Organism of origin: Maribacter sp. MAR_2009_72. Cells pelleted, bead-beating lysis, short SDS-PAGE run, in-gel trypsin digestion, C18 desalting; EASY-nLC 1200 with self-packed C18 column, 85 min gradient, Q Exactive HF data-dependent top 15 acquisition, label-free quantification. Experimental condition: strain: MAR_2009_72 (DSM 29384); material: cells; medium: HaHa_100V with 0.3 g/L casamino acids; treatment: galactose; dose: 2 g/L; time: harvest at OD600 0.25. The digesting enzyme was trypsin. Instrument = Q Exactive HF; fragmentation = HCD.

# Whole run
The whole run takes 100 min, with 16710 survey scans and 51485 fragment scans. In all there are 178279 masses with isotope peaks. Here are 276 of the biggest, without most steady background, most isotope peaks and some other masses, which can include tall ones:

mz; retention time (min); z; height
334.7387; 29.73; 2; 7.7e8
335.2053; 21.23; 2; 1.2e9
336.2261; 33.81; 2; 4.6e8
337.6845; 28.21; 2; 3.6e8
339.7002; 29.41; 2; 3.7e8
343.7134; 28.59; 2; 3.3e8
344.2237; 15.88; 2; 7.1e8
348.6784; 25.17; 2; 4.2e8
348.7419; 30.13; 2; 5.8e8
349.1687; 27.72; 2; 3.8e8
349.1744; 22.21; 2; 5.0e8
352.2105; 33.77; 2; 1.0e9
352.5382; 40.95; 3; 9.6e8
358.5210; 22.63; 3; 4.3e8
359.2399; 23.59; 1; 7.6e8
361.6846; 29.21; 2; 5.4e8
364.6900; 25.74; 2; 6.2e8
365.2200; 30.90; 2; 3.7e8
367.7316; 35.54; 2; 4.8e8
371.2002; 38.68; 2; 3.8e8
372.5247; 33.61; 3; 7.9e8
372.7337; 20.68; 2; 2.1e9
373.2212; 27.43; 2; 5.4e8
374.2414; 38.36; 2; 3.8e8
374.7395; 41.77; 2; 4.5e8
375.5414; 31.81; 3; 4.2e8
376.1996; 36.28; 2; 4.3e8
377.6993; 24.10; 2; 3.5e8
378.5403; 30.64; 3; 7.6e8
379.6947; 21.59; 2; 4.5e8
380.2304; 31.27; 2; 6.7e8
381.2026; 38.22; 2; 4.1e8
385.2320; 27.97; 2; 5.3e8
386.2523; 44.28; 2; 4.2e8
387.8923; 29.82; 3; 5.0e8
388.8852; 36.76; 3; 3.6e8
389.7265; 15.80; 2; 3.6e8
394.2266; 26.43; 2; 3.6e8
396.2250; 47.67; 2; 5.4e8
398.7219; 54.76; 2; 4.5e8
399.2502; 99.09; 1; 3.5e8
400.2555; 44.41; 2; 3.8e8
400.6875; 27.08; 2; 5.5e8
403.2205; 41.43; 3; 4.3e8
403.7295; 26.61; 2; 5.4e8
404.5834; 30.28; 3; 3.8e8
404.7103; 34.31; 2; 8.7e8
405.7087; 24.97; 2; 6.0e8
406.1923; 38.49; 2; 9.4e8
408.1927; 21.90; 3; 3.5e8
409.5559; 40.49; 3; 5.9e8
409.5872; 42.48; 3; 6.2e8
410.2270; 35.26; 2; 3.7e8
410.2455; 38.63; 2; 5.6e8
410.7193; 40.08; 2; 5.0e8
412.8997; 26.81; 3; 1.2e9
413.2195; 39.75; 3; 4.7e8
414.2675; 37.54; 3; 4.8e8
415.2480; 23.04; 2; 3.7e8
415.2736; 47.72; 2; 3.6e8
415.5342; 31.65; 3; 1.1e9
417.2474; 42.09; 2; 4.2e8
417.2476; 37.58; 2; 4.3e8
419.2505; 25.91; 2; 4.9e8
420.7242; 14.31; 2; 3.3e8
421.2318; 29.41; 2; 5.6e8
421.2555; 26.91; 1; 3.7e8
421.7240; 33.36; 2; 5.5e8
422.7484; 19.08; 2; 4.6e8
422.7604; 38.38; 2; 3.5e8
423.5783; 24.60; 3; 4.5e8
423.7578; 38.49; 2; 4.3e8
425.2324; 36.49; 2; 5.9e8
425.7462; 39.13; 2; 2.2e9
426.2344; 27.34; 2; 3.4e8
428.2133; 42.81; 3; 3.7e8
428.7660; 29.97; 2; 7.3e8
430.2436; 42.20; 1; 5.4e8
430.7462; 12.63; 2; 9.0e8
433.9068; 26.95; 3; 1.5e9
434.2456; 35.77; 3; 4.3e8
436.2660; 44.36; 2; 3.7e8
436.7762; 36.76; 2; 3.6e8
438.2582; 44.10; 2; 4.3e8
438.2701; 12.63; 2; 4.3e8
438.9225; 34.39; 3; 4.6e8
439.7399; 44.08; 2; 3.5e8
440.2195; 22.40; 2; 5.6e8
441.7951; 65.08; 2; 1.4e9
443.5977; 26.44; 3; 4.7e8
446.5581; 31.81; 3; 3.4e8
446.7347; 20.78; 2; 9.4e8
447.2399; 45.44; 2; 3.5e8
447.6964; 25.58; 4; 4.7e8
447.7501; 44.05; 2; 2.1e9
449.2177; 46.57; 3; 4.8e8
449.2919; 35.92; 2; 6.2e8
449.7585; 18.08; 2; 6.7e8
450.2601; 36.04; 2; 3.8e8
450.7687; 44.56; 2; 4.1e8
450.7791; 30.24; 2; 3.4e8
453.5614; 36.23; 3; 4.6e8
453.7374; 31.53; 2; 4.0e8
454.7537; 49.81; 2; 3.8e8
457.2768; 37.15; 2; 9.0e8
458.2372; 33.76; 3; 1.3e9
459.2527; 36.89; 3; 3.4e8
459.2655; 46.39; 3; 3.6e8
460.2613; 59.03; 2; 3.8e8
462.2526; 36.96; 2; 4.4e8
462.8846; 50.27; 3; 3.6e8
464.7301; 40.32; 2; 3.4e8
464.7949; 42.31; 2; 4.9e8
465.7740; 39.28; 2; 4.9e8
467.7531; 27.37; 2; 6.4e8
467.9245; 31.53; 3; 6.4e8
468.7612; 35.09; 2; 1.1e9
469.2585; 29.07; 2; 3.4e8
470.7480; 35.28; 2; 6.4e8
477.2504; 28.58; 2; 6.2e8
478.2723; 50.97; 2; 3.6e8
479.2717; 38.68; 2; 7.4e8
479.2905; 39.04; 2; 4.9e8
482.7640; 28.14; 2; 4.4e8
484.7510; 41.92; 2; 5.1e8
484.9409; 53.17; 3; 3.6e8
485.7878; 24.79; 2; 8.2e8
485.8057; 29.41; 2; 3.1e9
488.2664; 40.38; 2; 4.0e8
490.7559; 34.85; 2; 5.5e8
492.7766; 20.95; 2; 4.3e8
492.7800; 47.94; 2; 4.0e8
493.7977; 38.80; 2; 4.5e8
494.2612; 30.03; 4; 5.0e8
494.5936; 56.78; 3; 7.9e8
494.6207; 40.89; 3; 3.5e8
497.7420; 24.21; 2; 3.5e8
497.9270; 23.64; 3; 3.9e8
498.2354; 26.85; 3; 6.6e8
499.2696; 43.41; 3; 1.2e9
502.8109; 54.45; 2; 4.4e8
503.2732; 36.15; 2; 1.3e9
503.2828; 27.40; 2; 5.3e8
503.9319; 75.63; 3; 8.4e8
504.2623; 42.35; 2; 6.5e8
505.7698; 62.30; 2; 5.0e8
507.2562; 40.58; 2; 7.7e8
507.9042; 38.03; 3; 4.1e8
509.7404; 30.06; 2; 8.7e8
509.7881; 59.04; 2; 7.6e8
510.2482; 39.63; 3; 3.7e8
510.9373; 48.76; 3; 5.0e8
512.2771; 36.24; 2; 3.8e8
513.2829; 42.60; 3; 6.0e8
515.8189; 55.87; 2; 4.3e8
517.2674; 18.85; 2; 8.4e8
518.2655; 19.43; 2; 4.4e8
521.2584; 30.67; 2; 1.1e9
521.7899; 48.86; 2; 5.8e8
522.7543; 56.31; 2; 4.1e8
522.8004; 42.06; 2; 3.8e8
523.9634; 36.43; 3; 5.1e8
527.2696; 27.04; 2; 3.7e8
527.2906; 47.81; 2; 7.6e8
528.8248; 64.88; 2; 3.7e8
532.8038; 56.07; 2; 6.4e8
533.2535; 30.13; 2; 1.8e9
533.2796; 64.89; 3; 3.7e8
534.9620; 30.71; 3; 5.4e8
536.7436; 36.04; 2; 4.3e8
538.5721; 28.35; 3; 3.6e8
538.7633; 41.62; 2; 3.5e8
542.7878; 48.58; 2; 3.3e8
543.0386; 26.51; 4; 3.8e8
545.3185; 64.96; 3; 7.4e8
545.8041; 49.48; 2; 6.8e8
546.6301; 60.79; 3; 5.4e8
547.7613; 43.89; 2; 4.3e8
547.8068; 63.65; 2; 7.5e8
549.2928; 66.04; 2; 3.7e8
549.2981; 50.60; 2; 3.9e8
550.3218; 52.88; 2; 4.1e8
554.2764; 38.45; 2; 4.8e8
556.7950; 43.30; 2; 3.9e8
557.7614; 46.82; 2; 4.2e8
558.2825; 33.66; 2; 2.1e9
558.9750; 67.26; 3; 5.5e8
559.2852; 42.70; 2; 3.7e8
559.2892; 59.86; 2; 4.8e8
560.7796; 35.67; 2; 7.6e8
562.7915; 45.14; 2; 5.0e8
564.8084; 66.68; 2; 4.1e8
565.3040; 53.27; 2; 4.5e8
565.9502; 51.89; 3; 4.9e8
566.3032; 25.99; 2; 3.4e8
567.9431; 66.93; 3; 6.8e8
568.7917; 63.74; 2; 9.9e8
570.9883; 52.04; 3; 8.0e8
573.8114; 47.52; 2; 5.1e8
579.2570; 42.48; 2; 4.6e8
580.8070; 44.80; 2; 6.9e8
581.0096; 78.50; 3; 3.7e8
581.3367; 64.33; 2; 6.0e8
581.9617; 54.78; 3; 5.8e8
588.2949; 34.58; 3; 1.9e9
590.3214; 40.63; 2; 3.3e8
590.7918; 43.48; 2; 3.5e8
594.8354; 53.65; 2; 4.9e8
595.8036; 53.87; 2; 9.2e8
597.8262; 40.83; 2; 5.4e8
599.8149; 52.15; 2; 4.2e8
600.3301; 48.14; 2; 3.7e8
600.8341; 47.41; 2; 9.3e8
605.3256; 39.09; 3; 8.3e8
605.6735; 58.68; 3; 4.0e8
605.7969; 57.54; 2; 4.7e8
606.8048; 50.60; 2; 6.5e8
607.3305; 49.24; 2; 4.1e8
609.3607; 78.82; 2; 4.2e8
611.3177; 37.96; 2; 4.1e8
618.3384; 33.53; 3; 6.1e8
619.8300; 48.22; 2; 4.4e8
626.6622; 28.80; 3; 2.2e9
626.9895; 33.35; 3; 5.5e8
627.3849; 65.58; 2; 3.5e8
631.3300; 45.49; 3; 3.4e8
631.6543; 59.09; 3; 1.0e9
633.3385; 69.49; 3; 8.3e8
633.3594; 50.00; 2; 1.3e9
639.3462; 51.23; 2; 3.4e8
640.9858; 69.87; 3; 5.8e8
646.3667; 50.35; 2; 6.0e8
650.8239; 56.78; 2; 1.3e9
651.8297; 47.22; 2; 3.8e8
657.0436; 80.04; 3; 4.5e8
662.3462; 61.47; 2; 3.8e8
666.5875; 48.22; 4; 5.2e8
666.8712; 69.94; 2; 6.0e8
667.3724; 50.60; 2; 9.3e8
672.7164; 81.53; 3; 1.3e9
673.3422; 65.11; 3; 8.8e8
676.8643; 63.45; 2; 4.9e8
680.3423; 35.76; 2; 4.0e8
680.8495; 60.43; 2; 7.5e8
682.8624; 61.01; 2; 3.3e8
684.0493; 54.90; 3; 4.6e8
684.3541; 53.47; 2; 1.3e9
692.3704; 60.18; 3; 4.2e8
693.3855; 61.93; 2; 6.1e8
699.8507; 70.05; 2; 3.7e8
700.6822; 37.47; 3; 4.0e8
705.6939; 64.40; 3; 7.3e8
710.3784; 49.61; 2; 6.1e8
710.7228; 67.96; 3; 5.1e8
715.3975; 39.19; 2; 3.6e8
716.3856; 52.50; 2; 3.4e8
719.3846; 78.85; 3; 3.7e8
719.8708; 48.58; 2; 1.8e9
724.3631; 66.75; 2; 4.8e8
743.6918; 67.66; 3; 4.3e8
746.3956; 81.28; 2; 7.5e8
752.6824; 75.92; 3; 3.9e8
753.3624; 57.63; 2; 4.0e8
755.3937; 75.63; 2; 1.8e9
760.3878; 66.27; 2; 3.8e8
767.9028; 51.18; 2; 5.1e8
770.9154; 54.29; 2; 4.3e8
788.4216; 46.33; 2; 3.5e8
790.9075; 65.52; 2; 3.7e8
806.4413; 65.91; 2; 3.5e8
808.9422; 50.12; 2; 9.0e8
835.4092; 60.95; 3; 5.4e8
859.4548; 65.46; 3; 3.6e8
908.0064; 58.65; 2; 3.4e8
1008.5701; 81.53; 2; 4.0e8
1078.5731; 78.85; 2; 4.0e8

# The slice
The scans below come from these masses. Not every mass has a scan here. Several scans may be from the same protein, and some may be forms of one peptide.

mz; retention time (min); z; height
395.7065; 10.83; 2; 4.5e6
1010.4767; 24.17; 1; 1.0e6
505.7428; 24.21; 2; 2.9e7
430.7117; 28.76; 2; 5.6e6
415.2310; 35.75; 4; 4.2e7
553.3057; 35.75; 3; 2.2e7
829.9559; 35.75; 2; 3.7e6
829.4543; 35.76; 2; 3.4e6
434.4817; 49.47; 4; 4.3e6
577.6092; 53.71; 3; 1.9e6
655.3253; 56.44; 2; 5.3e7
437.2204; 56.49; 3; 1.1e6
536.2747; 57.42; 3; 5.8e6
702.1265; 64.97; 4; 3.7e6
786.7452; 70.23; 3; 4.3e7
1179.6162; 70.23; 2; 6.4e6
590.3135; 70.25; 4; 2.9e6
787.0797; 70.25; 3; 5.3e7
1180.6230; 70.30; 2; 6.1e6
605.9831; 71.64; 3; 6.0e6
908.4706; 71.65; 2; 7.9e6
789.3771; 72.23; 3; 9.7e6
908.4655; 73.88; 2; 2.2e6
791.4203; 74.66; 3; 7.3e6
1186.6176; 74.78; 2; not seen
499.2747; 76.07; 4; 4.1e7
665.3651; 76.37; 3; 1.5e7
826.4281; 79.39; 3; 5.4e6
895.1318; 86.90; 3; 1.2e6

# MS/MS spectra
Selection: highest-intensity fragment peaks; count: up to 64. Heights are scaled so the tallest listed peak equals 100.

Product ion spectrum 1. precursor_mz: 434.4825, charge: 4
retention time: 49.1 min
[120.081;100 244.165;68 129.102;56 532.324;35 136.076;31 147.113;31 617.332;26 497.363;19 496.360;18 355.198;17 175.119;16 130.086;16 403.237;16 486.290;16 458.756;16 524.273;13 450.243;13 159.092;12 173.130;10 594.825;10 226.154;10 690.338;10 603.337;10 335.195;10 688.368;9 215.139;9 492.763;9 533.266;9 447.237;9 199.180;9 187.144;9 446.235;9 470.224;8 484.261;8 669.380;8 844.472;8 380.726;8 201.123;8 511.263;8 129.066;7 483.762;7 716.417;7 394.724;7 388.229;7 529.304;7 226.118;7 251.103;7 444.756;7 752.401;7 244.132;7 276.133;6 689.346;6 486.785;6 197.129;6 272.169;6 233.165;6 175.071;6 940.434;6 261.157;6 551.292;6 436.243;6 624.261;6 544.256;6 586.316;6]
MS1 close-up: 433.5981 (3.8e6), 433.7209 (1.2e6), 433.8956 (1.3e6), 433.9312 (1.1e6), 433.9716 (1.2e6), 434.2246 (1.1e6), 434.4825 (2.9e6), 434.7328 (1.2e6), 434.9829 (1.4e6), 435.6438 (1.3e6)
Interpreted peaks:
* 147.113 = y1 +K
* 244.165 = y2 +P
* 486.290 = y4 +LE
* 617.332 = y5 +M
* 688.368 = y6 +A
* 394.724 = b6²⁺
* 458.756 = b7²⁺ +Q
* 524.273 = b8²⁺ +M
* 129.102 = y1-H2O
* 130.086 = y1-NH3
* 226.154 = y2-H2O
* 355.198 = y3-H2O
* 511.263 = b4-NH3
* 450.243 = b7-NH3²⁺
* 120.081 = imm(F)
Proposed peptides:
1. KRNEIFQMAMLEPK (0.99)
Looks chimeric with: LTDKQIDDLLK (3+), giving b2 215.139, b5 586.316, y5 603.337, y6 716.417, y7 844.472

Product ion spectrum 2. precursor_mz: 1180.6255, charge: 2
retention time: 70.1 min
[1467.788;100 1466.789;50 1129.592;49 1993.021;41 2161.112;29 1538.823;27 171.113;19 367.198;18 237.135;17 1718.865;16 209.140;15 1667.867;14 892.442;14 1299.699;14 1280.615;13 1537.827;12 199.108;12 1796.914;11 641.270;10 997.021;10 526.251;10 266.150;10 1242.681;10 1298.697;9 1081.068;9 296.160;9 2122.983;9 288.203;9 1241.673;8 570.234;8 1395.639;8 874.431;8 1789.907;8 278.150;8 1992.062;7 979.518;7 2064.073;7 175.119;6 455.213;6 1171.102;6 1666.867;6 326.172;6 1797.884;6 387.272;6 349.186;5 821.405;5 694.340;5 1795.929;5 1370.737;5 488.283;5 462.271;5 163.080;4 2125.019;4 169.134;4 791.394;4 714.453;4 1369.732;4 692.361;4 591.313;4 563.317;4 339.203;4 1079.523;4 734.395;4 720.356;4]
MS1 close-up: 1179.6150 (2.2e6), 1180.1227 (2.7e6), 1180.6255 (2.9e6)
Interpreted peaks:
* 175.119 = y1 +R
* 288.203 = y2 +I
* 488.283 = y4 +AE
* 714.453 = y6 +LL
* 1241.673 = y11
* 1298.697 = y12 +G
* 1369.732 = y13 +A
* 1466.789 = y14 +P
* 1537.827 = y15 +A
* 1666.867 = y16 +E
* 199.108 = b2 +TP
* 296.160 = b3 +P
* 367.198 = b4 +A
* 563.317 = b6 +PV
* 692.361 = b7 +E
* 821.405 = b8 +E
* 892.442 = b9 +A
* 278.150 = b3-H2O
* 349.186 = b4-H2O
* 874.431 = b9-H2O
* 171.113 = a2
* 339.203 = a4
* 1171.102 = p-NH3²⁺
* 266.150 = internal PPA
* 326.172 = internal PVE
* 455.213 = internal PVEE
* 462.271 = internal PPAPV
* 526.251 = internal PVEEA
* 591.313 = internal PPAPVE
* 1242.681 = y11 iso1
* 1299.699 = y12 iso1
* 1370.737 = y13 iso1
* 1467.788 = y14 iso1
* 1538.823 = y15 iso1
* 1667.867 = y16 iso1
Proposed peptides:
1. TPPAPVEEAPAGPTAEELLAEIR selected as M+2 (0.99)

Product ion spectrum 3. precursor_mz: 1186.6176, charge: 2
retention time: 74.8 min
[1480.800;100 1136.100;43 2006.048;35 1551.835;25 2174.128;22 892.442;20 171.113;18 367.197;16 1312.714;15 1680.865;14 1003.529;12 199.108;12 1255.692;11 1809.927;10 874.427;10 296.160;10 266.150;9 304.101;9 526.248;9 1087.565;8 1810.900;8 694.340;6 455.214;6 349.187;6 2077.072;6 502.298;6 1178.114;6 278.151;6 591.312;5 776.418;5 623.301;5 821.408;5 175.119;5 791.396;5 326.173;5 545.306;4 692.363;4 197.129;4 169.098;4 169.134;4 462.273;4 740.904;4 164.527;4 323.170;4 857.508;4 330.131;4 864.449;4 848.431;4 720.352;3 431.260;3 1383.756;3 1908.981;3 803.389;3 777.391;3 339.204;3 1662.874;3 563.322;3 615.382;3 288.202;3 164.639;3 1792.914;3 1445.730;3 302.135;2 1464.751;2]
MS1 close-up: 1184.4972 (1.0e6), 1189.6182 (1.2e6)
Interpreted peaks:
* 175.119 = y1 +R
* 288.202 = y2 +I
* 431.260 = y3 +E(+14.02)
* 502.298 = y4 +A
* 615.382 = y5 +L
* 857.508 = y7 +EL
* 1255.692 = y11
* 1312.714 = y12 +G
* 1383.756 = y13 +A
* 1480.800 = y14 +P
* 740.904 = y14²⁺
* 1551.835 = y15 +A
* 776.418 = y15²⁺
* 1680.865 = y16 +E
* 1809.927 = y17 +E
* 1908.981 = y18 +V
* 2006.048 = y19 +P
* 1003.529 = y19²⁺
* 2077.072 = y20 +A
* 2174.128 = y21 +P
* 1087.565 = y21²⁺
* 1136.100 = y22²⁺ +P
* 199.108 = b2 +TP
* 296.160 = b3 +P
* 367.197 = b4 +A
* 563.322 = b6 +PV
* 692.363 = b7 +E
* 821.408 = b8 +E
* 892.442 = b9 +A
* 1662.874 = y16-H2O
* 1792.914 = y17-NH3
* 278.151 = b3-H2O
* 349.187 = b4-H2O
* 545.306 = b6-H2O
* 803.389 = b8-H2O
* 874.427 = b9-H2O
* 171.113 = a2
* 339.204 = a4
* 864.449 = a9
* 1178.114 = p-NH3²⁺
* 169.098 = internal PA
* 169.134 = internal PV-CO
* 197.129 = internal PV
* 266.150 = internal PPA
* 302.135 = internal TAE
* 323.170 = internal PAGP
* 326.173 = internal PVE
* 330.131 = internal EEA
* 455.214 = internal PVEE
* 462.273 = internal PPAPV
* 526.248 = internal PVEEA
* 591.312 = internal PPAPVE
* 623.301 = internal PAPVEE
Proposed peptides:
1. TPPAPVEEAPAGPTAEELLAE(+14.02)IR (0.90)

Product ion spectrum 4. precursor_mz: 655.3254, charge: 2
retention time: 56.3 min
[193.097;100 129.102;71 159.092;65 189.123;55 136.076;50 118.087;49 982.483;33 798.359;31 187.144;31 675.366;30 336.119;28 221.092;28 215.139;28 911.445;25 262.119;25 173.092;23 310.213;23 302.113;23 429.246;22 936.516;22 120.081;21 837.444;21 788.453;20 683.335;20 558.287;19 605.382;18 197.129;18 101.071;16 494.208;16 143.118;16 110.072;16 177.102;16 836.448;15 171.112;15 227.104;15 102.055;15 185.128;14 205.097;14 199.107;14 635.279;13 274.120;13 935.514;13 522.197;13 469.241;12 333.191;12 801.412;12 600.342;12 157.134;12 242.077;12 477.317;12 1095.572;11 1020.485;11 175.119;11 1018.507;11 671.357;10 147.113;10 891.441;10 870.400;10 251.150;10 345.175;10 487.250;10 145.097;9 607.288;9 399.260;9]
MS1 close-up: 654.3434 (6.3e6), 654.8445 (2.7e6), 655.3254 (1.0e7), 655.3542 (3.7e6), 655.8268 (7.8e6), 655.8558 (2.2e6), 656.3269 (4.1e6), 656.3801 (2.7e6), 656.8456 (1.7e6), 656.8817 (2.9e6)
Interpreted peaks:
* 118.087 = y1 +V
* 189.123 = y2 +A
* 675.366 = y6
* 788.453 = y7 +L
* 221.092 = b2 +GY
* 336.119 = b3 +D
* 522.197 = b4 +W
* 635.279 = b5 +L
* 891.441 = b7 +KQ
* 1020.485 = b8 +E
* 171.112 = y2-H2O
* 193.097 = a2
* 494.208 = a4
* 607.288 = a5
* 487.250 = internal KQET
* 101.071 = imm(Q)
* 102.055 = imm(E)
* 136.076 = imm(Y)
* 159.092 = imm(W)
Proposed peptides:
1. GYDWLKQETAV (0.99)

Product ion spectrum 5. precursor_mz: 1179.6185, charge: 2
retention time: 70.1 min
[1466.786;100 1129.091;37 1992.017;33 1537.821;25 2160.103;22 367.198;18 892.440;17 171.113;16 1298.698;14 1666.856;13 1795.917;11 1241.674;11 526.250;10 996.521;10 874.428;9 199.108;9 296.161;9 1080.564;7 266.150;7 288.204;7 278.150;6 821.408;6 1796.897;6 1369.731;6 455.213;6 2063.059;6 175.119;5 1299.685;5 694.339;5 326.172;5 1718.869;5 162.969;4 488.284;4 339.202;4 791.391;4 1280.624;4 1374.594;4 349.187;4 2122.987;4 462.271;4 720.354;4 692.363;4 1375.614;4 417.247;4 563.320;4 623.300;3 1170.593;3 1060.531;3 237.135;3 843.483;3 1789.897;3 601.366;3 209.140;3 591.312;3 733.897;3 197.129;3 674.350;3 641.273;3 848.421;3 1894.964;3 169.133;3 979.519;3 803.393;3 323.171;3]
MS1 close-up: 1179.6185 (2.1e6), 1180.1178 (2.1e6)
Compared with scan 3, this peptide measures about 14.00 Da lighter. Recurring here: scan 3's b3, b4, b6, b7, b8, b9, y1 and y2. Shifted by that mass, divided by the ion's charge: that scan's y11 to 1241.674, y12 to 1298.698, y13 to 1369.731, y14 to 1466.786, y14²⁺ to 733.897.
Interpreted peaks:
* 175.119 = y1 +R
* 288.204 = y2 +I
* 417.247 = y3 +E
* 488.284 = y4 +A
* 601.366 = y5 +L
* 1241.674 = y11
* 1298.698 = y12 +G
* 1369.731 = y13 +A
* 1466.786 = y14 +P
* 733.897 = y14²⁺
* 1537.821 = y15 +A
* 1666.856 = y16 +E
* 1795.917 = y17 +E
* 1894.964 = y18 +V
* 1992.017 = y19 +P
* 996.521 = y19²⁺
* 2063.059 = y20 +A
* 2160.103 = y21 +P
* 1080.564 = y21²⁺
* 1129.091 = y22²⁺ +P
* 199.108 = b2 +TP
* 296.161 = b3 +P
* 367.198 = b4 +A
* 563.320 = b6 +PV
* 692.363 = b7 +E
* 821.408 = b8 +E
* 892.440 = b9 +A
* 1060.531 = b11 +PA
* 278.150 = b3-H2O
* 349.187 = b4-H2O
* 674.350 = b7-H2O
* 803.393 = b8-H2O
* 874.428 = b9-H2O
* 171.113 = a2
* 339.202 = a4
* 169.133 = internal PV-CO
* 197.129 = internal PV
* 266.150 = internal PPA
* 323.171 = internal PAGP
* 326.172 = internal PVE
* 455.213 = internal PVEE
* 462.271 = internal PPAPV
* 526.250 = internal PVEEA
* 591.312 = internal PPAPVE
* 623.300 = internal PAPVEE
Proposed peptides:
1. TPPAPVEEAPAGPTAEELLAEIR (0.99)

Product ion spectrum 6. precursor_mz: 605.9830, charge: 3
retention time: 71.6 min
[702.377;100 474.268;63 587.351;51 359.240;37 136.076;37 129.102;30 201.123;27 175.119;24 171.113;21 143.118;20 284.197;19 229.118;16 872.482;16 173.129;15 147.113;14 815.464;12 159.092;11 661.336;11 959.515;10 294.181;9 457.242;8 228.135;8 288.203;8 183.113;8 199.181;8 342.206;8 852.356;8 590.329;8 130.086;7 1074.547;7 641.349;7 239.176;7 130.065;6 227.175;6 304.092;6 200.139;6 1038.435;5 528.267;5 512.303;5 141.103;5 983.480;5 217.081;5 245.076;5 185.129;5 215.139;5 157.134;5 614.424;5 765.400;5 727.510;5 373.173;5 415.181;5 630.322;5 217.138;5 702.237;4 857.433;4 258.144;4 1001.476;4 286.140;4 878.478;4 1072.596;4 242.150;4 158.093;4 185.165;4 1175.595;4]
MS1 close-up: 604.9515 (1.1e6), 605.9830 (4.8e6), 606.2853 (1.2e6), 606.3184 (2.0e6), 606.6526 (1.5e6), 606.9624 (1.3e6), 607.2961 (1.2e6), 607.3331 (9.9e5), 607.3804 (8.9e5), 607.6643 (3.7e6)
Interpreted peaks:
* 175.119 = y1 +R
* 288.203 = y2 +L
* 359.240 = y3 +A
* 474.268 = y4 +D
* 587.351 = y5 +I
* 294.181 = y5²⁺
* 702.377 = y6 +D
* 815.464 = y7 +L
* 872.482 = y8 +G
* 959.515 = y9 +S
* 1074.547 = y10 +D
* 1175.595 = y11 +T
* 171.113 = b2 +VA
* 284.197 = b3 +I
* 512.303 = b5 +LD
* 641.349 = b6 +E
* 857.433 = b8 +TD
* 1001.476 = b10 +SG
* 158.093 = y1-NH3
* 457.242 = y4-NH3
* 983.480 = b10-H2O
* 143.118 = a2
* 157.134 = internal AI-CO
* 185.129 = internal AI
* 199.181 = internal IL-CO
* 201.123 = internal LD-CO
* 217.081 = internal TD
* 227.175 = internal IL
* 229.118 = internal LD
* 245.076 = internal DE
* 258.144 = internal SGL
* 286.140 = internal GLD
* 373.173 = internal DSGL
* 415.181 = internal DIDA
Proposed peptides:
1. VAILDETDSGLDIDALR (0.99)

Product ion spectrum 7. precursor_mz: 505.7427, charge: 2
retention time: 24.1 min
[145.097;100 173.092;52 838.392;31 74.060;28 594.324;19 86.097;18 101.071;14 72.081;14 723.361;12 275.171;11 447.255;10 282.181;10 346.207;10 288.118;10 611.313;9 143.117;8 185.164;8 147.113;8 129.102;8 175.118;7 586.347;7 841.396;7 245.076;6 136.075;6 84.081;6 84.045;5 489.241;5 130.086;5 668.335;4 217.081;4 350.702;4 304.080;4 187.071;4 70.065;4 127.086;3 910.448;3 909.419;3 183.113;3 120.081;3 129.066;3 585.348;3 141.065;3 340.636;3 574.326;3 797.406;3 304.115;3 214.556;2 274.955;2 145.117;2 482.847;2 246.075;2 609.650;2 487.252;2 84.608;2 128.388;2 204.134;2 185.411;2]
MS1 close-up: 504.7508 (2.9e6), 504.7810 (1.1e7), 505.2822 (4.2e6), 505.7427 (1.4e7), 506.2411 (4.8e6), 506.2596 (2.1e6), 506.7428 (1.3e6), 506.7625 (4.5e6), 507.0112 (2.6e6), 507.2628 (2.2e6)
Interpreted peaks:
* 147.113 = y1 +K
* 275.171 = y3 +GA
* 346.207 = y4 +A
* 447.255 = y5 +T
* 594.324 = y6 +F
* 723.361 = y7 +E
* 838.392 = y8 +D
* 173.092 = b2 +TA
* 288.118 = b3 +D
* 129.102 = y1-H2O
* 130.086 = y1-NH3
* 74.060 = a1
* 145.097 = a2
* 101.071 = internal AG-CO
* 129.066 = internal AG
* 187.071 = internal AD
* 217.081 = internal DE-CO
* 245.076 = internal DE
* 84.045 = imm(E-H2O)
* 84.081 = imm(K-NH3)
* 120.081 = imm(F)
Proposed peptides:
1. TADEFTAGAK (0.99)

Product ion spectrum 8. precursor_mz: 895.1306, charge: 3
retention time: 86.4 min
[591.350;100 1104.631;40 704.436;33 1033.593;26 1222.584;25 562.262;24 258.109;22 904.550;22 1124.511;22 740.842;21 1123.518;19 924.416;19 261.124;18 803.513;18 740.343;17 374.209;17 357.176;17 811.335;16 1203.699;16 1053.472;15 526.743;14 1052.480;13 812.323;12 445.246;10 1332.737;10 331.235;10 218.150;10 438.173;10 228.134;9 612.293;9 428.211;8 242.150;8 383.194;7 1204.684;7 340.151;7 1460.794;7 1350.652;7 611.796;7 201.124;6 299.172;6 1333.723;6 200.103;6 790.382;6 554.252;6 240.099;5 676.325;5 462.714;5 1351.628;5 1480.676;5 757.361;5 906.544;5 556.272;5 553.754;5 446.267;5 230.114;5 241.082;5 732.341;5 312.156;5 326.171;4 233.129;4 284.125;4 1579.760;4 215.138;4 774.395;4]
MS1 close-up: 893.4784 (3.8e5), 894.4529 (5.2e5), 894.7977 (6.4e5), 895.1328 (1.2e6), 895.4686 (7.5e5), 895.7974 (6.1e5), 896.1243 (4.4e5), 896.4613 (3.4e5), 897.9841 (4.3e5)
Interpreted peaks: none
Proposed peptides: none found

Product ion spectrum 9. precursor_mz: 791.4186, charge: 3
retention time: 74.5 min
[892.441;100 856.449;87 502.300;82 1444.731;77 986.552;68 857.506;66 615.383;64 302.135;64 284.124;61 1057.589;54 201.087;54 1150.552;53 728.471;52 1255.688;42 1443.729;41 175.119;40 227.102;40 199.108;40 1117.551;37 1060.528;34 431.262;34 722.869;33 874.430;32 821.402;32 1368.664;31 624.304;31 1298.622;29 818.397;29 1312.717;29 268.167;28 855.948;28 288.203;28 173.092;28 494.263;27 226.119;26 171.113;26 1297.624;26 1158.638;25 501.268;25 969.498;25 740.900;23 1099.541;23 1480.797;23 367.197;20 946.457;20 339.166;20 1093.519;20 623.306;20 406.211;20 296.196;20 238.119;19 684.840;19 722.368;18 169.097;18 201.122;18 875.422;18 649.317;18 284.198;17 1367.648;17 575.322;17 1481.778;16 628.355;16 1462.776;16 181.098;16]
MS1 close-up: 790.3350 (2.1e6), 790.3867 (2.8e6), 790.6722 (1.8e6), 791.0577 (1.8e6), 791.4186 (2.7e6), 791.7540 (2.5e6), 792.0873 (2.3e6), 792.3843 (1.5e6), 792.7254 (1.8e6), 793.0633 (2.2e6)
The same neutral mass as scan 3, at another charge and at about the same time. Recurring here: that scan's y3, y4, y5, y7, y11, y12, y14 and y14²⁺.
Interpreted peaks:
* 175.119 = y1 +R
* 288.203 = y2 +I
* 431.262 = y3 +E(+14.02)
* 502.300 = y4 +A
* 615.383 = y5 +L
* 728.471 = y6 +L
* 857.506 = y7 +E
* 986.552 = y8 +E
* 1057.589 = y9 +A
* 1158.638 = y10 +T
* 1255.688 = y11 +P
* 628.355 = y11²⁺
* 1312.717 = y12 +G
* 1480.797 = y14 +PA
* 740.900 = y14²⁺
* 199.108 = b2 +TP
* 367.197 = b4 +PA
* 821.402 = b8
* 892.441 = b9 +A
* 1060.528 = b11 +PA
* 1117.551 = b12 +G
* 1462.776 = y14-H2O
* 181.098 = b2-H2O
* 874.430 = b9-H2O
* 1099.541 = b12-H2O
* 1368.664 = b15-H2O
* 171.113 = a2
* 268.167 = a3
* 169.097 = internal PA
* 173.092 = internal TA
* 201.087 = internal EA
* 226.119 = internal PAG
* 284.124 = internal TAE-H2O
* 302.135 = internal TAE
* 494.263 = internal PAPVE
* 623.306 = internal PAPVEE
Proposed peptides:
1. TPPAPVEEAPAGPTAEELLAE(+14.02)IR (0.90)

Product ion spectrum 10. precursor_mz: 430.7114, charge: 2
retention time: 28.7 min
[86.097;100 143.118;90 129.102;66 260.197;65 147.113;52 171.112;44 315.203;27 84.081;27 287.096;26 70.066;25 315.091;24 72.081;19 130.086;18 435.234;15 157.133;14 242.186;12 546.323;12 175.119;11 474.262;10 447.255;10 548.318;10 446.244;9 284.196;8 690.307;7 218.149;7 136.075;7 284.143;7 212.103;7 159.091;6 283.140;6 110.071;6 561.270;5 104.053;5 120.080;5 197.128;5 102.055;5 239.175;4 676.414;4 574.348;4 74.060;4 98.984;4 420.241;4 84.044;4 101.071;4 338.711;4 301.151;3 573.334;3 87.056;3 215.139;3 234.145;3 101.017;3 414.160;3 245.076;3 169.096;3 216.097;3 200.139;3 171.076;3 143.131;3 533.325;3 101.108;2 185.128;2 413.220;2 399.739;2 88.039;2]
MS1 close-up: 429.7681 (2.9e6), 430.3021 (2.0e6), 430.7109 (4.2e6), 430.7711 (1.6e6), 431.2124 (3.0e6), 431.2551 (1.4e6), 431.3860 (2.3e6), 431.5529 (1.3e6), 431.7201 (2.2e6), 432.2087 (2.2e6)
Interpreted peaks:
* 147.113 = y1 +K
* 218.149 = y2 +A
* 315.203 = y3 +P
* 446.244 = y4 +M
* 561.270 = y5 +D
* 690.307 = y6 +E
* 171.112 = b2 +GL
* 129.102 = y1-H2O
* 130.086 = y1-NH3
* 200.139 = y2-H2O
* 143.118 = a2
* 169.096 = internal PA
* 245.076 = internal ED
* 70.066 = imm(P)
* 84.044 = imm(E-H2O)
* 84.081 = imm(K-NH3)
* 86.097 = imm(L/I)
* 88.039 = imm(D)
* 101.108 = imm(K)
* 102.055 = imm(E)
* 104.053 = imm(M)
Proposed peptides:
1. GLEDMPAK (0.99)

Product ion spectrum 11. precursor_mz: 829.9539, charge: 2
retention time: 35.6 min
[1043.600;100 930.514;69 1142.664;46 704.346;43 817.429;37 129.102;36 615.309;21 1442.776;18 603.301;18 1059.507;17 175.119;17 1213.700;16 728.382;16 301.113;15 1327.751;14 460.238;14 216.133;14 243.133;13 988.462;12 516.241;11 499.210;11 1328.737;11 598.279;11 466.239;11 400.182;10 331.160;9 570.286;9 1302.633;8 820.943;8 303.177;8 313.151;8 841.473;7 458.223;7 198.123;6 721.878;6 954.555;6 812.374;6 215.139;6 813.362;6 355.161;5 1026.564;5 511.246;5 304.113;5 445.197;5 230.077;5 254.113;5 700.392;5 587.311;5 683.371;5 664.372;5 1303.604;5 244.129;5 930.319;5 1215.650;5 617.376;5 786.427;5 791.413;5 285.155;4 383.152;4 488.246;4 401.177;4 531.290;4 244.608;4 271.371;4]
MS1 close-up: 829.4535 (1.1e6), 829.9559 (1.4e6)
Interpreted peaks:
* 175.119 = y1 +R
* 303.177 = y2 +Q
* 466.239 = y3 +Y
* 603.301 = y4 +H
* 704.346 = y5 +T
* 817.429 = y6 +I
* 930.514 = y7 +L
* 1043.600 = y8 +I
* 1142.664 = y9 +V
* 1213.700 = y10 +A
* 1327.751 = y11 +N
* 664.372 = y11²⁺
* 1442.776 = y12 +D
* 216.133 = b2 +SK
* 331.160 = b3 +D
* 445.197 = b4 +N
* 516.241 = b5 +A
* 615.309 = b6 +V
* 728.382 = b7 +I
* 841.473 = b8 +L
* 954.555 = b9 +I
* 1026.564 = y8-NH3
* 198.123 = b2-H2O
* 313.151 = b3-H2O
* 499.210 = b5-NH3
* 598.279 = b6-NH3
* 488.246 = a5
* 587.311 = a6
* 700.392 = a7
* 820.943 = p-NH3²⁺
* 215.139 = internal IT
* 230.077 = internal DN
* 244.129 = internal KD
* 285.155 = internal NAV
* 301.113 = internal DNA
* 400.182 = internal DNAV
Proposed peptides:
1. SKDNAVILITHYQR selected as M+1 (0.99)

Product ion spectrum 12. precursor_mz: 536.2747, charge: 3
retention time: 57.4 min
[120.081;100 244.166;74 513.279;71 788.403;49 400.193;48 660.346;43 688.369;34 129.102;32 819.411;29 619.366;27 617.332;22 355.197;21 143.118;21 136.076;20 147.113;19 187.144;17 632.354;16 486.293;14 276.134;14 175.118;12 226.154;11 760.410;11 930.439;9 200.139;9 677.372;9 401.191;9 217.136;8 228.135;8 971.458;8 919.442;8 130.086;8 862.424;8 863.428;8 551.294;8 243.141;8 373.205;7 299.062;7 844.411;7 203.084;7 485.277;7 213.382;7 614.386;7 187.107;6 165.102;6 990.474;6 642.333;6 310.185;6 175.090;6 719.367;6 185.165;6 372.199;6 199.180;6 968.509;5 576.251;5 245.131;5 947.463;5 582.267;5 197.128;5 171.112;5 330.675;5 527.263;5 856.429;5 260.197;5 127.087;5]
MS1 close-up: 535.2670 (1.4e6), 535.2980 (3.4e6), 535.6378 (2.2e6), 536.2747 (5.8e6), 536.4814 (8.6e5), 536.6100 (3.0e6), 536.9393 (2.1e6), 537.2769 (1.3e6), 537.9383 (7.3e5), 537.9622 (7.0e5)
Compared with scan 1, this peptide measures about 128.10 Da lighter. The peaks in common include that scan's y1, y2, y4, y5 and y6. Shifted by that mass, divided by the ion's charge: that scan's b6²⁺ to 330.675 (b5²⁺ here).
Interpreted peaks:
* 147.113 = y1 +K
* 244.166 = y2 +P
* 373.205 = y3 +E
* 187.107 = y3²⁺
* 486.293 = y4 +L
* 617.332 = y5 +M
* 688.369 = y6 +A
* 819.411 = y7 +M
* 947.463 = y8 +Q
* 400.193 = b3 +RNE
* 513.279 = b4 +I
* 660.346 = b5 +F
* 330.675 = b5²⁺
* 788.403 = b6 +Q
* 919.442 = b7 +M
* 990.474 = b8 +A
* 129.102 = y1-H2O
* 130.086 = y1-NH3
* 226.154 = y2-H2O
* 355.197 = y3-H2O
* 930.439 = y8-NH3
* 642.333 = b5-H2O
* 372.199 = a3
* 632.354 = a5
* 760.410 = a6
* 175.090 = internal MA-CO
* 203.084 = internal MA
* 217.136 = internal ML-CO
* 245.131 = internal ML
* 276.134 = internal FQ
* 120.081 = imm(F)
Proposed peptides:
1. RNEIFQMAMLEPK (0.99)

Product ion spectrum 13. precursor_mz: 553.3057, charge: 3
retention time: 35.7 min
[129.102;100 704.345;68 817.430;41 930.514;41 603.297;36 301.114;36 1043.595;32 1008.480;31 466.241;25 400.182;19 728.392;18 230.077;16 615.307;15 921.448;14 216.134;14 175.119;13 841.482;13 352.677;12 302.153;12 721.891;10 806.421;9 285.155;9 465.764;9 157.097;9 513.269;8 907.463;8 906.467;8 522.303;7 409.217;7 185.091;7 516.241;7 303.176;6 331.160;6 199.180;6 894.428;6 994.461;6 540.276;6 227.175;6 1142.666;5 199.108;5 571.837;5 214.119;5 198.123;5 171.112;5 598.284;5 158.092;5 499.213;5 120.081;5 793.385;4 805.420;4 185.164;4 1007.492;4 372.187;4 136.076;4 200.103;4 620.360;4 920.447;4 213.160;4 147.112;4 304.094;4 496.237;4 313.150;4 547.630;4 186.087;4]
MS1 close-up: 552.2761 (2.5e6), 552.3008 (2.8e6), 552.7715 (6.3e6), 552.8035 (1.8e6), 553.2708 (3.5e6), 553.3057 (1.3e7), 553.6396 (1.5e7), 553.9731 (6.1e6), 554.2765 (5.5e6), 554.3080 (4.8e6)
Interpreted peaks:
* 175.119 = y1 +R
* 303.176 = y2 +Q
* 466.241 = y3 +Y
* 603.297 = y4 +H
* 302.153 = y4²⁺
* 704.345 = y5 +T
* 352.677 = y5²⁺
* 817.430 = y6 +I
* 409.217 = y6²⁺
* 930.514 = y7 +L
* 465.764 = y7²⁺
* 1043.595 = y8 +I
* 522.303 = y8²⁺
* 1142.666 = y9 +V
* 571.837 = y9²⁺
* 721.891 = y12²⁺ +DNA
* 216.134 = b2 +SK
* 331.160 = b3 +D
* 516.241 = b5 +NA
* 615.307 = b6 +V
* 728.392 = b7 +I
* 841.482 = b8 +L
* 158.092 = y1-NH3
* 198.123 = b2-H2O
* 199.108 = b2-NH3
* 313.150 = b3-H2O
* 499.213 = b5-NH3
* 598.284 = b6-NH3
* 547.630 = p-NH3³⁺
* 171.112 = internal AV
* 185.164 = internal VI-CO
* 186.087 = internal NA
* 199.180 = internal IL-CO
* 213.160 = internal VI
* 227.175 = internal IL
* 230.077 = internal DN
* 285.155 = internal NAV
* 301.114 = internal DNA
* 400.182 = internal DNAV
* 136.076 = imm(Y)
Proposed peptides:
1. SKDNAVILITHYQR (0.99)

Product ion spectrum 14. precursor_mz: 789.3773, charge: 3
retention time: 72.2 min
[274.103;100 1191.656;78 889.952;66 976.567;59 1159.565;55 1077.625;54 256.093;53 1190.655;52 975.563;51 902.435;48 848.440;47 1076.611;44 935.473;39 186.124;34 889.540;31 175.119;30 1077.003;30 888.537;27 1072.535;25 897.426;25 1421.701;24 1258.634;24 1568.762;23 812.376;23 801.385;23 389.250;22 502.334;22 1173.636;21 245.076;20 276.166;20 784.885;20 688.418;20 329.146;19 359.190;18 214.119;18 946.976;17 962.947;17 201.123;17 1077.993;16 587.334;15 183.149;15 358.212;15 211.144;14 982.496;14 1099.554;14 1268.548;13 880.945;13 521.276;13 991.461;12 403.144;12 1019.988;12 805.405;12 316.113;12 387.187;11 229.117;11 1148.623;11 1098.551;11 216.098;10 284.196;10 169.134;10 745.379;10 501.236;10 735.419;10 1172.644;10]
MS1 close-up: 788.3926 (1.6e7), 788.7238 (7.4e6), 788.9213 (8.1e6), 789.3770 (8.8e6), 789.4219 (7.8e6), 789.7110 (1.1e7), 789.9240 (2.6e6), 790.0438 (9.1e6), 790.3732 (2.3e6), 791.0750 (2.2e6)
Interpreted peaks:
* 175.119 = y1 +R
* 848.440 = y6
* 935.473 = y7 +S
* 1072.535 = y8 +H
* 1159.565 = y9 +S
* 1258.634 = y10 +V
* 1421.701 = y11 +Y
* 1568.762 = y12 +F
* 784.885 = y12²⁺
* 889.952 = y14²⁺ +PI
* 946.976 = y15²⁺ +N
* 982.496 = y16²⁺ +A
* 274.103 = b3 +TGD
* 403.144 = b4 +E
* 880.945 = y14-H2O²⁺
* 256.093 = b3-H2O
* 316.113 = internal DEA
* 358.212 = internal PIF
* 521.276 = internal PIFY
Proposed peptides:
1. TGDEANPIFYVSHSPWNLYR (0.99)

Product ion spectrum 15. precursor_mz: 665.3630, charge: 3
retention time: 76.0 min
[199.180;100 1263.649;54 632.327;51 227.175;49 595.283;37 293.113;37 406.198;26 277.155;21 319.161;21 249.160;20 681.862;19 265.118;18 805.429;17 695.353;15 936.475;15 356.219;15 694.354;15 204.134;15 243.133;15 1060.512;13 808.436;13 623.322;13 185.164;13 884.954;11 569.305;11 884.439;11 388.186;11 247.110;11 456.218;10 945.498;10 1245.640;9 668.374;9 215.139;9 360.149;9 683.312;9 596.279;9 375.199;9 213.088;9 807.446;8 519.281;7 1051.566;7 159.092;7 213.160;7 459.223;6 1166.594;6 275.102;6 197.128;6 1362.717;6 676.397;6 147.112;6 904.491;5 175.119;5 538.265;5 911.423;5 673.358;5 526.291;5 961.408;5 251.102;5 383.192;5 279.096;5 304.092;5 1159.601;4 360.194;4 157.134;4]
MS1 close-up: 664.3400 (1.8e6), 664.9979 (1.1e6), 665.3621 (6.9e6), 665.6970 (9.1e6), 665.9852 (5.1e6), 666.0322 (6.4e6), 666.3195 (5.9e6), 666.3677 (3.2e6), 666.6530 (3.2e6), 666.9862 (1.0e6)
Interpreted peaks: none
Proposed peptides: no reliable match

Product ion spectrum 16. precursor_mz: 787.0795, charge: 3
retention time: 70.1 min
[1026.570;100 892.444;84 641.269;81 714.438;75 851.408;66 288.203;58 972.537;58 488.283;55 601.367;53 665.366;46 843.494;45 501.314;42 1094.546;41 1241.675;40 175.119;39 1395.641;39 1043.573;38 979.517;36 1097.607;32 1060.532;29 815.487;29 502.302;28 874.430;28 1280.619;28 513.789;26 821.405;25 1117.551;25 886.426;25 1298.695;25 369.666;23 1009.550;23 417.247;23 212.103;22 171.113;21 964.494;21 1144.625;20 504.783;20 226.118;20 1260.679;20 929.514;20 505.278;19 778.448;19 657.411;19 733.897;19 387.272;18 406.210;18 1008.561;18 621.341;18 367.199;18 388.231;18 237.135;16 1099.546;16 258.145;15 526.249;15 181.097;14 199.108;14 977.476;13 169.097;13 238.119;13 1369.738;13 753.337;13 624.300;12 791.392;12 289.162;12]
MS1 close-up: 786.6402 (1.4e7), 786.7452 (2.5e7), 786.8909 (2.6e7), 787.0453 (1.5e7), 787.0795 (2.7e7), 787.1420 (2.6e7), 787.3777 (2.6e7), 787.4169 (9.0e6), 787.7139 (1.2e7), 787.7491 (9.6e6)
Interpreted peaks:
* 175.119 = y1 +R
* 288.203 = y2 +I
* 417.247 = y3 +E
* 488.283 = y4 +A
* 601.367 = y5 +L
* 843.494 = y7 +EL
* 972.537 = y8 +E
* 1043.573 = y9 +A
* 1144.625 = y10 +T
* 1241.675 = y11 +P
* 621.341 = y11²⁺
* 1298.695 = y12 +G
* 1369.738 = y13 +A
* 733.897 = y14²⁺ +P
* 199.108 = b2 +TP
* 367.199 = b4 +PA
* 821.405 = b8
* 892.444 = b9 +A
* 1060.532 = b11 +PA
* 1117.551 = b12 +G
* 181.097 = b2-H2O
* 874.430 = b9-H2O
* 1099.546 = b12-H2O
* 171.113 = a2
* 169.097 = internal PA
* 226.118 = internal PAG
* 526.249 = internal PVEEA
Proposed peptides:
1. TPPAPVEEAPAGPTAEELLAEIR selected as M+1 (0.99)

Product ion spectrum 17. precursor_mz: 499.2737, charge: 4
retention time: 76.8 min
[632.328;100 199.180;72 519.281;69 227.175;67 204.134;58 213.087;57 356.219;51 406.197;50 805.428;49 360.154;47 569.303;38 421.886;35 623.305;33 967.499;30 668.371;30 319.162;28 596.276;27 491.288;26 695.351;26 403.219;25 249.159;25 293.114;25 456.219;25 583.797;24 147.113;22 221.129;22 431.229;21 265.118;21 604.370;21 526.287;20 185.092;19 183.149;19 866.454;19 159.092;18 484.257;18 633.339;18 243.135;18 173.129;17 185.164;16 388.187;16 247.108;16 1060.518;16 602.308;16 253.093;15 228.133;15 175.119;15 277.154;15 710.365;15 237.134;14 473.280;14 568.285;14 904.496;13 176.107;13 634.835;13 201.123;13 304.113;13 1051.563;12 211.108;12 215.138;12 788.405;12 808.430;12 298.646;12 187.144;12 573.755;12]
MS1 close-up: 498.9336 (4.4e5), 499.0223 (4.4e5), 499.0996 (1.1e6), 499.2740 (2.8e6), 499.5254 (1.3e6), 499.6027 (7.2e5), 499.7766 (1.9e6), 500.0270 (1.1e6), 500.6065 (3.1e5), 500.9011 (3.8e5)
Interpreted peaks: none
Proposed peptides: not identified

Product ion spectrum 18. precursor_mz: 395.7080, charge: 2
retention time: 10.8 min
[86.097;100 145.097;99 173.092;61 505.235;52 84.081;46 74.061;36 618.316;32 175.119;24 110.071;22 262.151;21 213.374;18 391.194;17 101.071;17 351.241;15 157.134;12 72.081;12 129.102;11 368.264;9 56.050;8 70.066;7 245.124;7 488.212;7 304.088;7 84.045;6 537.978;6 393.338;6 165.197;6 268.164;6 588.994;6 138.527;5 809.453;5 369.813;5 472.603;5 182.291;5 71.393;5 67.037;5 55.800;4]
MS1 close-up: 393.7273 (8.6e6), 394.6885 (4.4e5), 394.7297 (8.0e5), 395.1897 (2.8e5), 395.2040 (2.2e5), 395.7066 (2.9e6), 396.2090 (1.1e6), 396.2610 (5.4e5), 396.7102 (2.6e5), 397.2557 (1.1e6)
Interpreted peaks:
* 175.119 = y1 +R
* 262.151 = y2 +S
* 391.194 = y3 +E
* 505.235 = y4 +N
* 618.316 = y5 +I
* 173.092 = b2 +TA
* 245.124 = y2-NH3
* 488.212 = y4-NH3
* 268.164 = b3-H2O
* 74.061 = a1
* 145.097 = a2
* 84.045 = imm(E-H2O)
* 86.097 = imm(L/I)
Proposed peptides:
1. TAINESR (0.99)

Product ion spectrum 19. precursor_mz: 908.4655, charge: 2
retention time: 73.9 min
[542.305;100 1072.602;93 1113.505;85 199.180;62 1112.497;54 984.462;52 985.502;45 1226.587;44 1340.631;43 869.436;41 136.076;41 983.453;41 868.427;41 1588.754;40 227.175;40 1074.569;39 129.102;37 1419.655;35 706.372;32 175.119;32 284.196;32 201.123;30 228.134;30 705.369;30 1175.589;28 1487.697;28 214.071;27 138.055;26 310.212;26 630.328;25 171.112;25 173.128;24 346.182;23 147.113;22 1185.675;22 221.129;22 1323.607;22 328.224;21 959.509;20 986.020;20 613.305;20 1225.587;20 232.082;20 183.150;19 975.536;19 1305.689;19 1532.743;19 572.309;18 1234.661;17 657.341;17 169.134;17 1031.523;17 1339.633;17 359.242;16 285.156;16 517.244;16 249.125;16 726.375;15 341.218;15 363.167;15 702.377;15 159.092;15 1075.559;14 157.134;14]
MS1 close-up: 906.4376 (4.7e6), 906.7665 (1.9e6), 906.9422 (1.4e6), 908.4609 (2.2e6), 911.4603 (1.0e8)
Same neutral mass as scan 6, at another charge, but 2 min later. Shared peaks include scan 6's b2, b3, y1, y3, y6, y9 and y11.
Interpreted peaks:
* 175.119 = y1 +R
* 359.242 = y3 +AL
* 702.377 = y6 +DID
* 959.509 = y9 +SGL
* 1175.589 = y11 +TD
* 1419.655 = y13 +DE
* 1532.743 = y14 +L
* 171.112 = b2 +VA
* 284.196 = b3 +I
* 983.453 = b10-H2O
Proposed peptides:
1. VAILDETDSGLDIDALR (0.90)

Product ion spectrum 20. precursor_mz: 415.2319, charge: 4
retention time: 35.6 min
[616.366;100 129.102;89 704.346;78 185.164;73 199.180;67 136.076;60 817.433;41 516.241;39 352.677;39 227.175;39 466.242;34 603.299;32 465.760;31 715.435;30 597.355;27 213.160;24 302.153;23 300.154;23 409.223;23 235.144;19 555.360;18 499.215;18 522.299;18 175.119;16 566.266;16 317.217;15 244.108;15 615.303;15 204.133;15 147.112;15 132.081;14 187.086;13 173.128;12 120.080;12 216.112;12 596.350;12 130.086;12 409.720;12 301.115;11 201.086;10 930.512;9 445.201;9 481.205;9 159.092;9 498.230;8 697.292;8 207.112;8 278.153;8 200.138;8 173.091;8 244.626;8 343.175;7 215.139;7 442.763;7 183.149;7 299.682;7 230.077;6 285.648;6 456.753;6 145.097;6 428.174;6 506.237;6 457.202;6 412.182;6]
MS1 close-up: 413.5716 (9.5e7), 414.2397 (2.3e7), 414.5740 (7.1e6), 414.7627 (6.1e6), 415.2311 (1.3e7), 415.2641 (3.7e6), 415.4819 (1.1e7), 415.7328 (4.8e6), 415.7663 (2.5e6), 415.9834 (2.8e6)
The same neutral mass as scan 13, in a different charge state and at about the same time. The peaks in common include that scan's y4²⁺, y5, y5²⁺, y6, y6²⁺, y7, y7²⁺ and y8²⁺.
Interpreted peaks:
* 175.119 = y1 +R
* 466.242 = y3 +YQ
* 603.299 = y4 +H
* 302.153 = y4²⁺
* 704.346 = y5 +T
* 352.677 = y5²⁺
* 817.433 = y6 +I
* 409.223 = y6²⁺
* 930.512 = y7 +L
* 465.760 = y7²⁺
* 522.299 = y8²⁺ +I
* 445.201 = b4
* 516.241 = b5 +A
* 615.303 = b6 +V
* 456.753 = y7-H2O²⁺
* 428.174 = b4-NH3
* 498.230 = b5-H2O
* 499.215 = b5-NH3
* 301.115 = internal DNA
* 136.076 = imm(Y)
Proposed peptides:
1. SKDNAVILITHYQR (0.99)

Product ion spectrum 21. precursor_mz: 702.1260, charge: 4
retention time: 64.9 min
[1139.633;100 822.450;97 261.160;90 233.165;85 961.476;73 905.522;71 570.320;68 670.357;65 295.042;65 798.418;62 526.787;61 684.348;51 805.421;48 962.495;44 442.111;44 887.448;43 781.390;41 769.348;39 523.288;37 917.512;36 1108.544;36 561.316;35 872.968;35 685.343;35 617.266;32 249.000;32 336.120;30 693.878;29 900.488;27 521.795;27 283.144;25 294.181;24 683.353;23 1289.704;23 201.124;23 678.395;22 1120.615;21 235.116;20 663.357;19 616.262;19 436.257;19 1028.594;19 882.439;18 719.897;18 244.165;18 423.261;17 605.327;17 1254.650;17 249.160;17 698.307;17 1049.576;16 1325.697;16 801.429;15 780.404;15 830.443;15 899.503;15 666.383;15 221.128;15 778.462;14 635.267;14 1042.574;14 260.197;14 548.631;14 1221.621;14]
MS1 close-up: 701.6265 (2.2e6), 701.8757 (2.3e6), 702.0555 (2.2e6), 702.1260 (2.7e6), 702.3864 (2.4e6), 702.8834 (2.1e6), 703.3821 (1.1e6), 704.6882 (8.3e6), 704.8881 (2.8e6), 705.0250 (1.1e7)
Interpreted peaks:
* 678.395 = y6
* 905.522 = y9 +GAV
* 1042.574 = y10 +H
* 521.795 = y10²⁺
* 1139.633 = y11 +P
* 1254.650 = y12 +D
* 1325.697 = y13 +A
* 663.357 = y13²⁺
* 719.897 = y14²⁺ +I
* 801.429 = y15²⁺ +Y
* 887.448 = y17²⁺ +N(+0.98)G
* 570.320 = b5
* 917.512 = b8 +IYA
* 683.353 = b12²⁺
* 666.383 = b6-NH3
* 899.503 = b8-H2O
* 900.488 = b8-NH3
* 1221.621 = b23-NH3²⁺
* 336.120 = internal N(+0.98)GY
Proposed peptides:
1. QALKEIYAIN(+0.98)GYIADPHGAVGYLGLR selected as M+2 (0.90)

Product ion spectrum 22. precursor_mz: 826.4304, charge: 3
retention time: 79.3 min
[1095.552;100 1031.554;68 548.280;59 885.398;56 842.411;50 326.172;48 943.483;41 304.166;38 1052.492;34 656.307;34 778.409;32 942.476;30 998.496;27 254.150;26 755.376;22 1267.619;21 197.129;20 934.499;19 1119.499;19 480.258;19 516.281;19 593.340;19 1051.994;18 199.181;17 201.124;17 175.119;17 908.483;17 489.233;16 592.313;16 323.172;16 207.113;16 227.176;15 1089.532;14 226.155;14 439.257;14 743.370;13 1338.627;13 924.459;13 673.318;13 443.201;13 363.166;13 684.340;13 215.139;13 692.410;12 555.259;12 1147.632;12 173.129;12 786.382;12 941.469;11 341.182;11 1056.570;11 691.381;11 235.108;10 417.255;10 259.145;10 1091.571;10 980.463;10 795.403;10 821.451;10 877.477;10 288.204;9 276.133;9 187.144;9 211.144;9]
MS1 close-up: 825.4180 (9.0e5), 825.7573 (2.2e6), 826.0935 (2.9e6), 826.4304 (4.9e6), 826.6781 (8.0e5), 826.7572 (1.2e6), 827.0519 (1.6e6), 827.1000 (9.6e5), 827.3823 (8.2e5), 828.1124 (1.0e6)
Interpreted peaks:
* 555.259 = y4
* 656.307 = y5 +T
* 755.376 = y6 +V
* 842.411 = y7 +S
* 941.469 = y8 +V
* 998.496 = y9 +G
* 1095.552 = y10 +P
* 548.280 = y10²⁺
* 304.166 = b3 +GVF
* 417.255 = b4 +L
* 942.476 = b8
* 592.313 = y5-CH4SO
* 691.381 = y6-CH4SO
* 778.409 = y7-CH4SO
* 877.477 = y8-CH4SO
* 934.499 = y9-CH4SO
* 1031.554 = y10-CH4SO
* 516.281 = y10-CH4SO²⁺
* 924.459 = b8-H2O
* 254.150 = internal PGV
* 326.172 = internal PVE
* 341.182 = internal PGVS
* 363.166 = internal SFQ
* 439.257 = internal PVEI
* 489.233 = internal YPVE
* 943.483 = b8 iso1
Proposed peptides:
1. GVFLSFQYPVEIPGVSVTNFM(+15.99)K selected as M+2 (0.99)

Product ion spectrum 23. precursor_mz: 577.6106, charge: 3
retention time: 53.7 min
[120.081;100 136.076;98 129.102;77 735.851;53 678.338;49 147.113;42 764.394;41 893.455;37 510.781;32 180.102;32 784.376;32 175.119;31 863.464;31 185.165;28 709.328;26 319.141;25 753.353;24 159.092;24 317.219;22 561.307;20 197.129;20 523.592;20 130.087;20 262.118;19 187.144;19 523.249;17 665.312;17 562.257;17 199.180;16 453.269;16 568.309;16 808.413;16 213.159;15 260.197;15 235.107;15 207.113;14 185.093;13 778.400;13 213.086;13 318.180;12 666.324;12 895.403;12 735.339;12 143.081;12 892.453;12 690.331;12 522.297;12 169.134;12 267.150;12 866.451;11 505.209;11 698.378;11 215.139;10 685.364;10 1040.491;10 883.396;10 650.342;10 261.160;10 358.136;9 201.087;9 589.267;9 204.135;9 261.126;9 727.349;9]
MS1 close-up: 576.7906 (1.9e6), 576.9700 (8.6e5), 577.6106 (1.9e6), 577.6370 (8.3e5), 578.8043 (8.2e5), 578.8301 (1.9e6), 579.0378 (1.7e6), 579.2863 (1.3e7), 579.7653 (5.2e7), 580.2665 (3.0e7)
Interpreted peaks:
* 175.119 = y1 +R
* 522.297 = y4 +ISF
* 453.269 = y7²⁺ +RNI
* 510.781 = y8²⁺ +D
* 678.338 = y11²⁺ +GYD
* 735.851 = y12²⁺ +D
* 784.376 = y13²⁺ +P
* 261.126 = b2 +YP
* 358.136 = b3-H2O
* 120.081 = imm(F)
* 136.076 = imm(Y)
Proposed peptides:
1. YPDGYDDRNIISFR (0.95)

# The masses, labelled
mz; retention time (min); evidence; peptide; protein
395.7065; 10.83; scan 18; TAINESR; Fe-S cluster assembly ATP-binding protein (A0A1H4LDJ5)
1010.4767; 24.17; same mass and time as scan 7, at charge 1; TADEFTAGAK; -
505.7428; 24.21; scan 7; TADEFTAGAK; -
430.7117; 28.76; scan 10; GLEDMPAK; Fe-S cluster assembly ATP-binding protein (A0A1H4LDJ5)
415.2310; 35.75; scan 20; SKDNAVILITHYQR; Fe-S cluster assembly ATP-binding protein (A0A1H4LDJ5)
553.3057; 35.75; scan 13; SKDNAVILITHYQR; Fe-S cluster assembly ATP-binding protein (A0A1H4LDJ5)
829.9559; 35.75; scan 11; SKDNAVILITHYQR selected as M+1; Fe-S cluster assembly ATP-binding protein (A0A1H4LDJ5)
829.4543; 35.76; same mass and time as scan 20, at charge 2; SKDNAVILITHYQR; Fe-S cluster assembly ATP-binding protein (A0A1H4LDJ5)
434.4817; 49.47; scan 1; KRNEIFQMAMLEPK; Fe-S cluster assembly ATP-binding protein (A0A1H4LDJ5)
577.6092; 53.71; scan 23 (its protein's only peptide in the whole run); YPDGYDDRNIISFR; DNA primase (A0ABY0UVH2) (rests on one peptide)
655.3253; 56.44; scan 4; GYDWLKQETAV; Fe-S cluster assembly ATP-binding protein (A0A1H4LDJ5)
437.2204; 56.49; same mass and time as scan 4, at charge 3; GYDWLKQETAV; Fe-S cluster assembly ATP-binding protein (A0A1H4LDJ5)
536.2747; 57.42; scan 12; RNEIFQMAMLEPK; Fe-S cluster assembly ATP-binding protein (A0A1H4LDJ5)
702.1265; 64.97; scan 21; QALKEIYAIN(+0.98)GYIADPHGAVGYLGLR selected as M+2; -
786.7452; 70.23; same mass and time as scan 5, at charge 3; TPPAPVEEAPAGPTAEELLAEIR; -
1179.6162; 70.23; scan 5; TPPAPVEEAPAGPTAEELLAEIR; -
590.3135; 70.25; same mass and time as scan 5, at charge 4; TPPAPVEEAPAGPTAEELLAEIR; -
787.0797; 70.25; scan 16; TPPAPVEEAPAGPTAEELLAEIR selected as M+1; -
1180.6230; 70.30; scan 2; TPPAPVEEAPAGPTAEELLAEIR selected as M+2; -
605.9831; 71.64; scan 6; VAILDETDSGLDIDALR; Fe-S cluster assembly ATP-binding protein (A0A1H4LDJ5)
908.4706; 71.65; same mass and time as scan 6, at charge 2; VAILDETDSGLDIDALR; Fe-S cluster assembly ATP-binding protein (A0A1H4LDJ5)
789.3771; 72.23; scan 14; TGDEANPIFYVSHSPWNLYR; -
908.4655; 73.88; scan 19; VAILDETDSGLDIDALR; Fe-S cluster assembly ATP-binding protein (A0A1H4LDJ5)
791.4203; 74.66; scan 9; TPPAPVEEAPAGPTAEELLAE(+14.02)IR; -
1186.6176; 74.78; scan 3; TPPAPVEEAPAGPTAEELLAE(+14.02)IR; -
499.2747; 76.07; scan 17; unlabelled; -
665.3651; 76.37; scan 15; unlabelled; -
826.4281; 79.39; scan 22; GVFLSFQYPVEIPGVSVTNFM(+15.99)K selected as M+2; Fe-S cluster assembly ATP-binding protein (A0A1H4LDJ5)
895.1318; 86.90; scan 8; unlabelled; -

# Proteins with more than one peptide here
- Scans 1, 4, 6, 10, 11, 12, 13, 18, 19, 20 and 22: 8 peptides of Fe-S cluster assembly ATP-binding protein (SAMN05192540_1273, A0A1H4LDJ5, Maribacter dokdonensis). These scans cover residues 79-107, 111-118, 152-182, 193-206 and 240-250 of its 250 residues.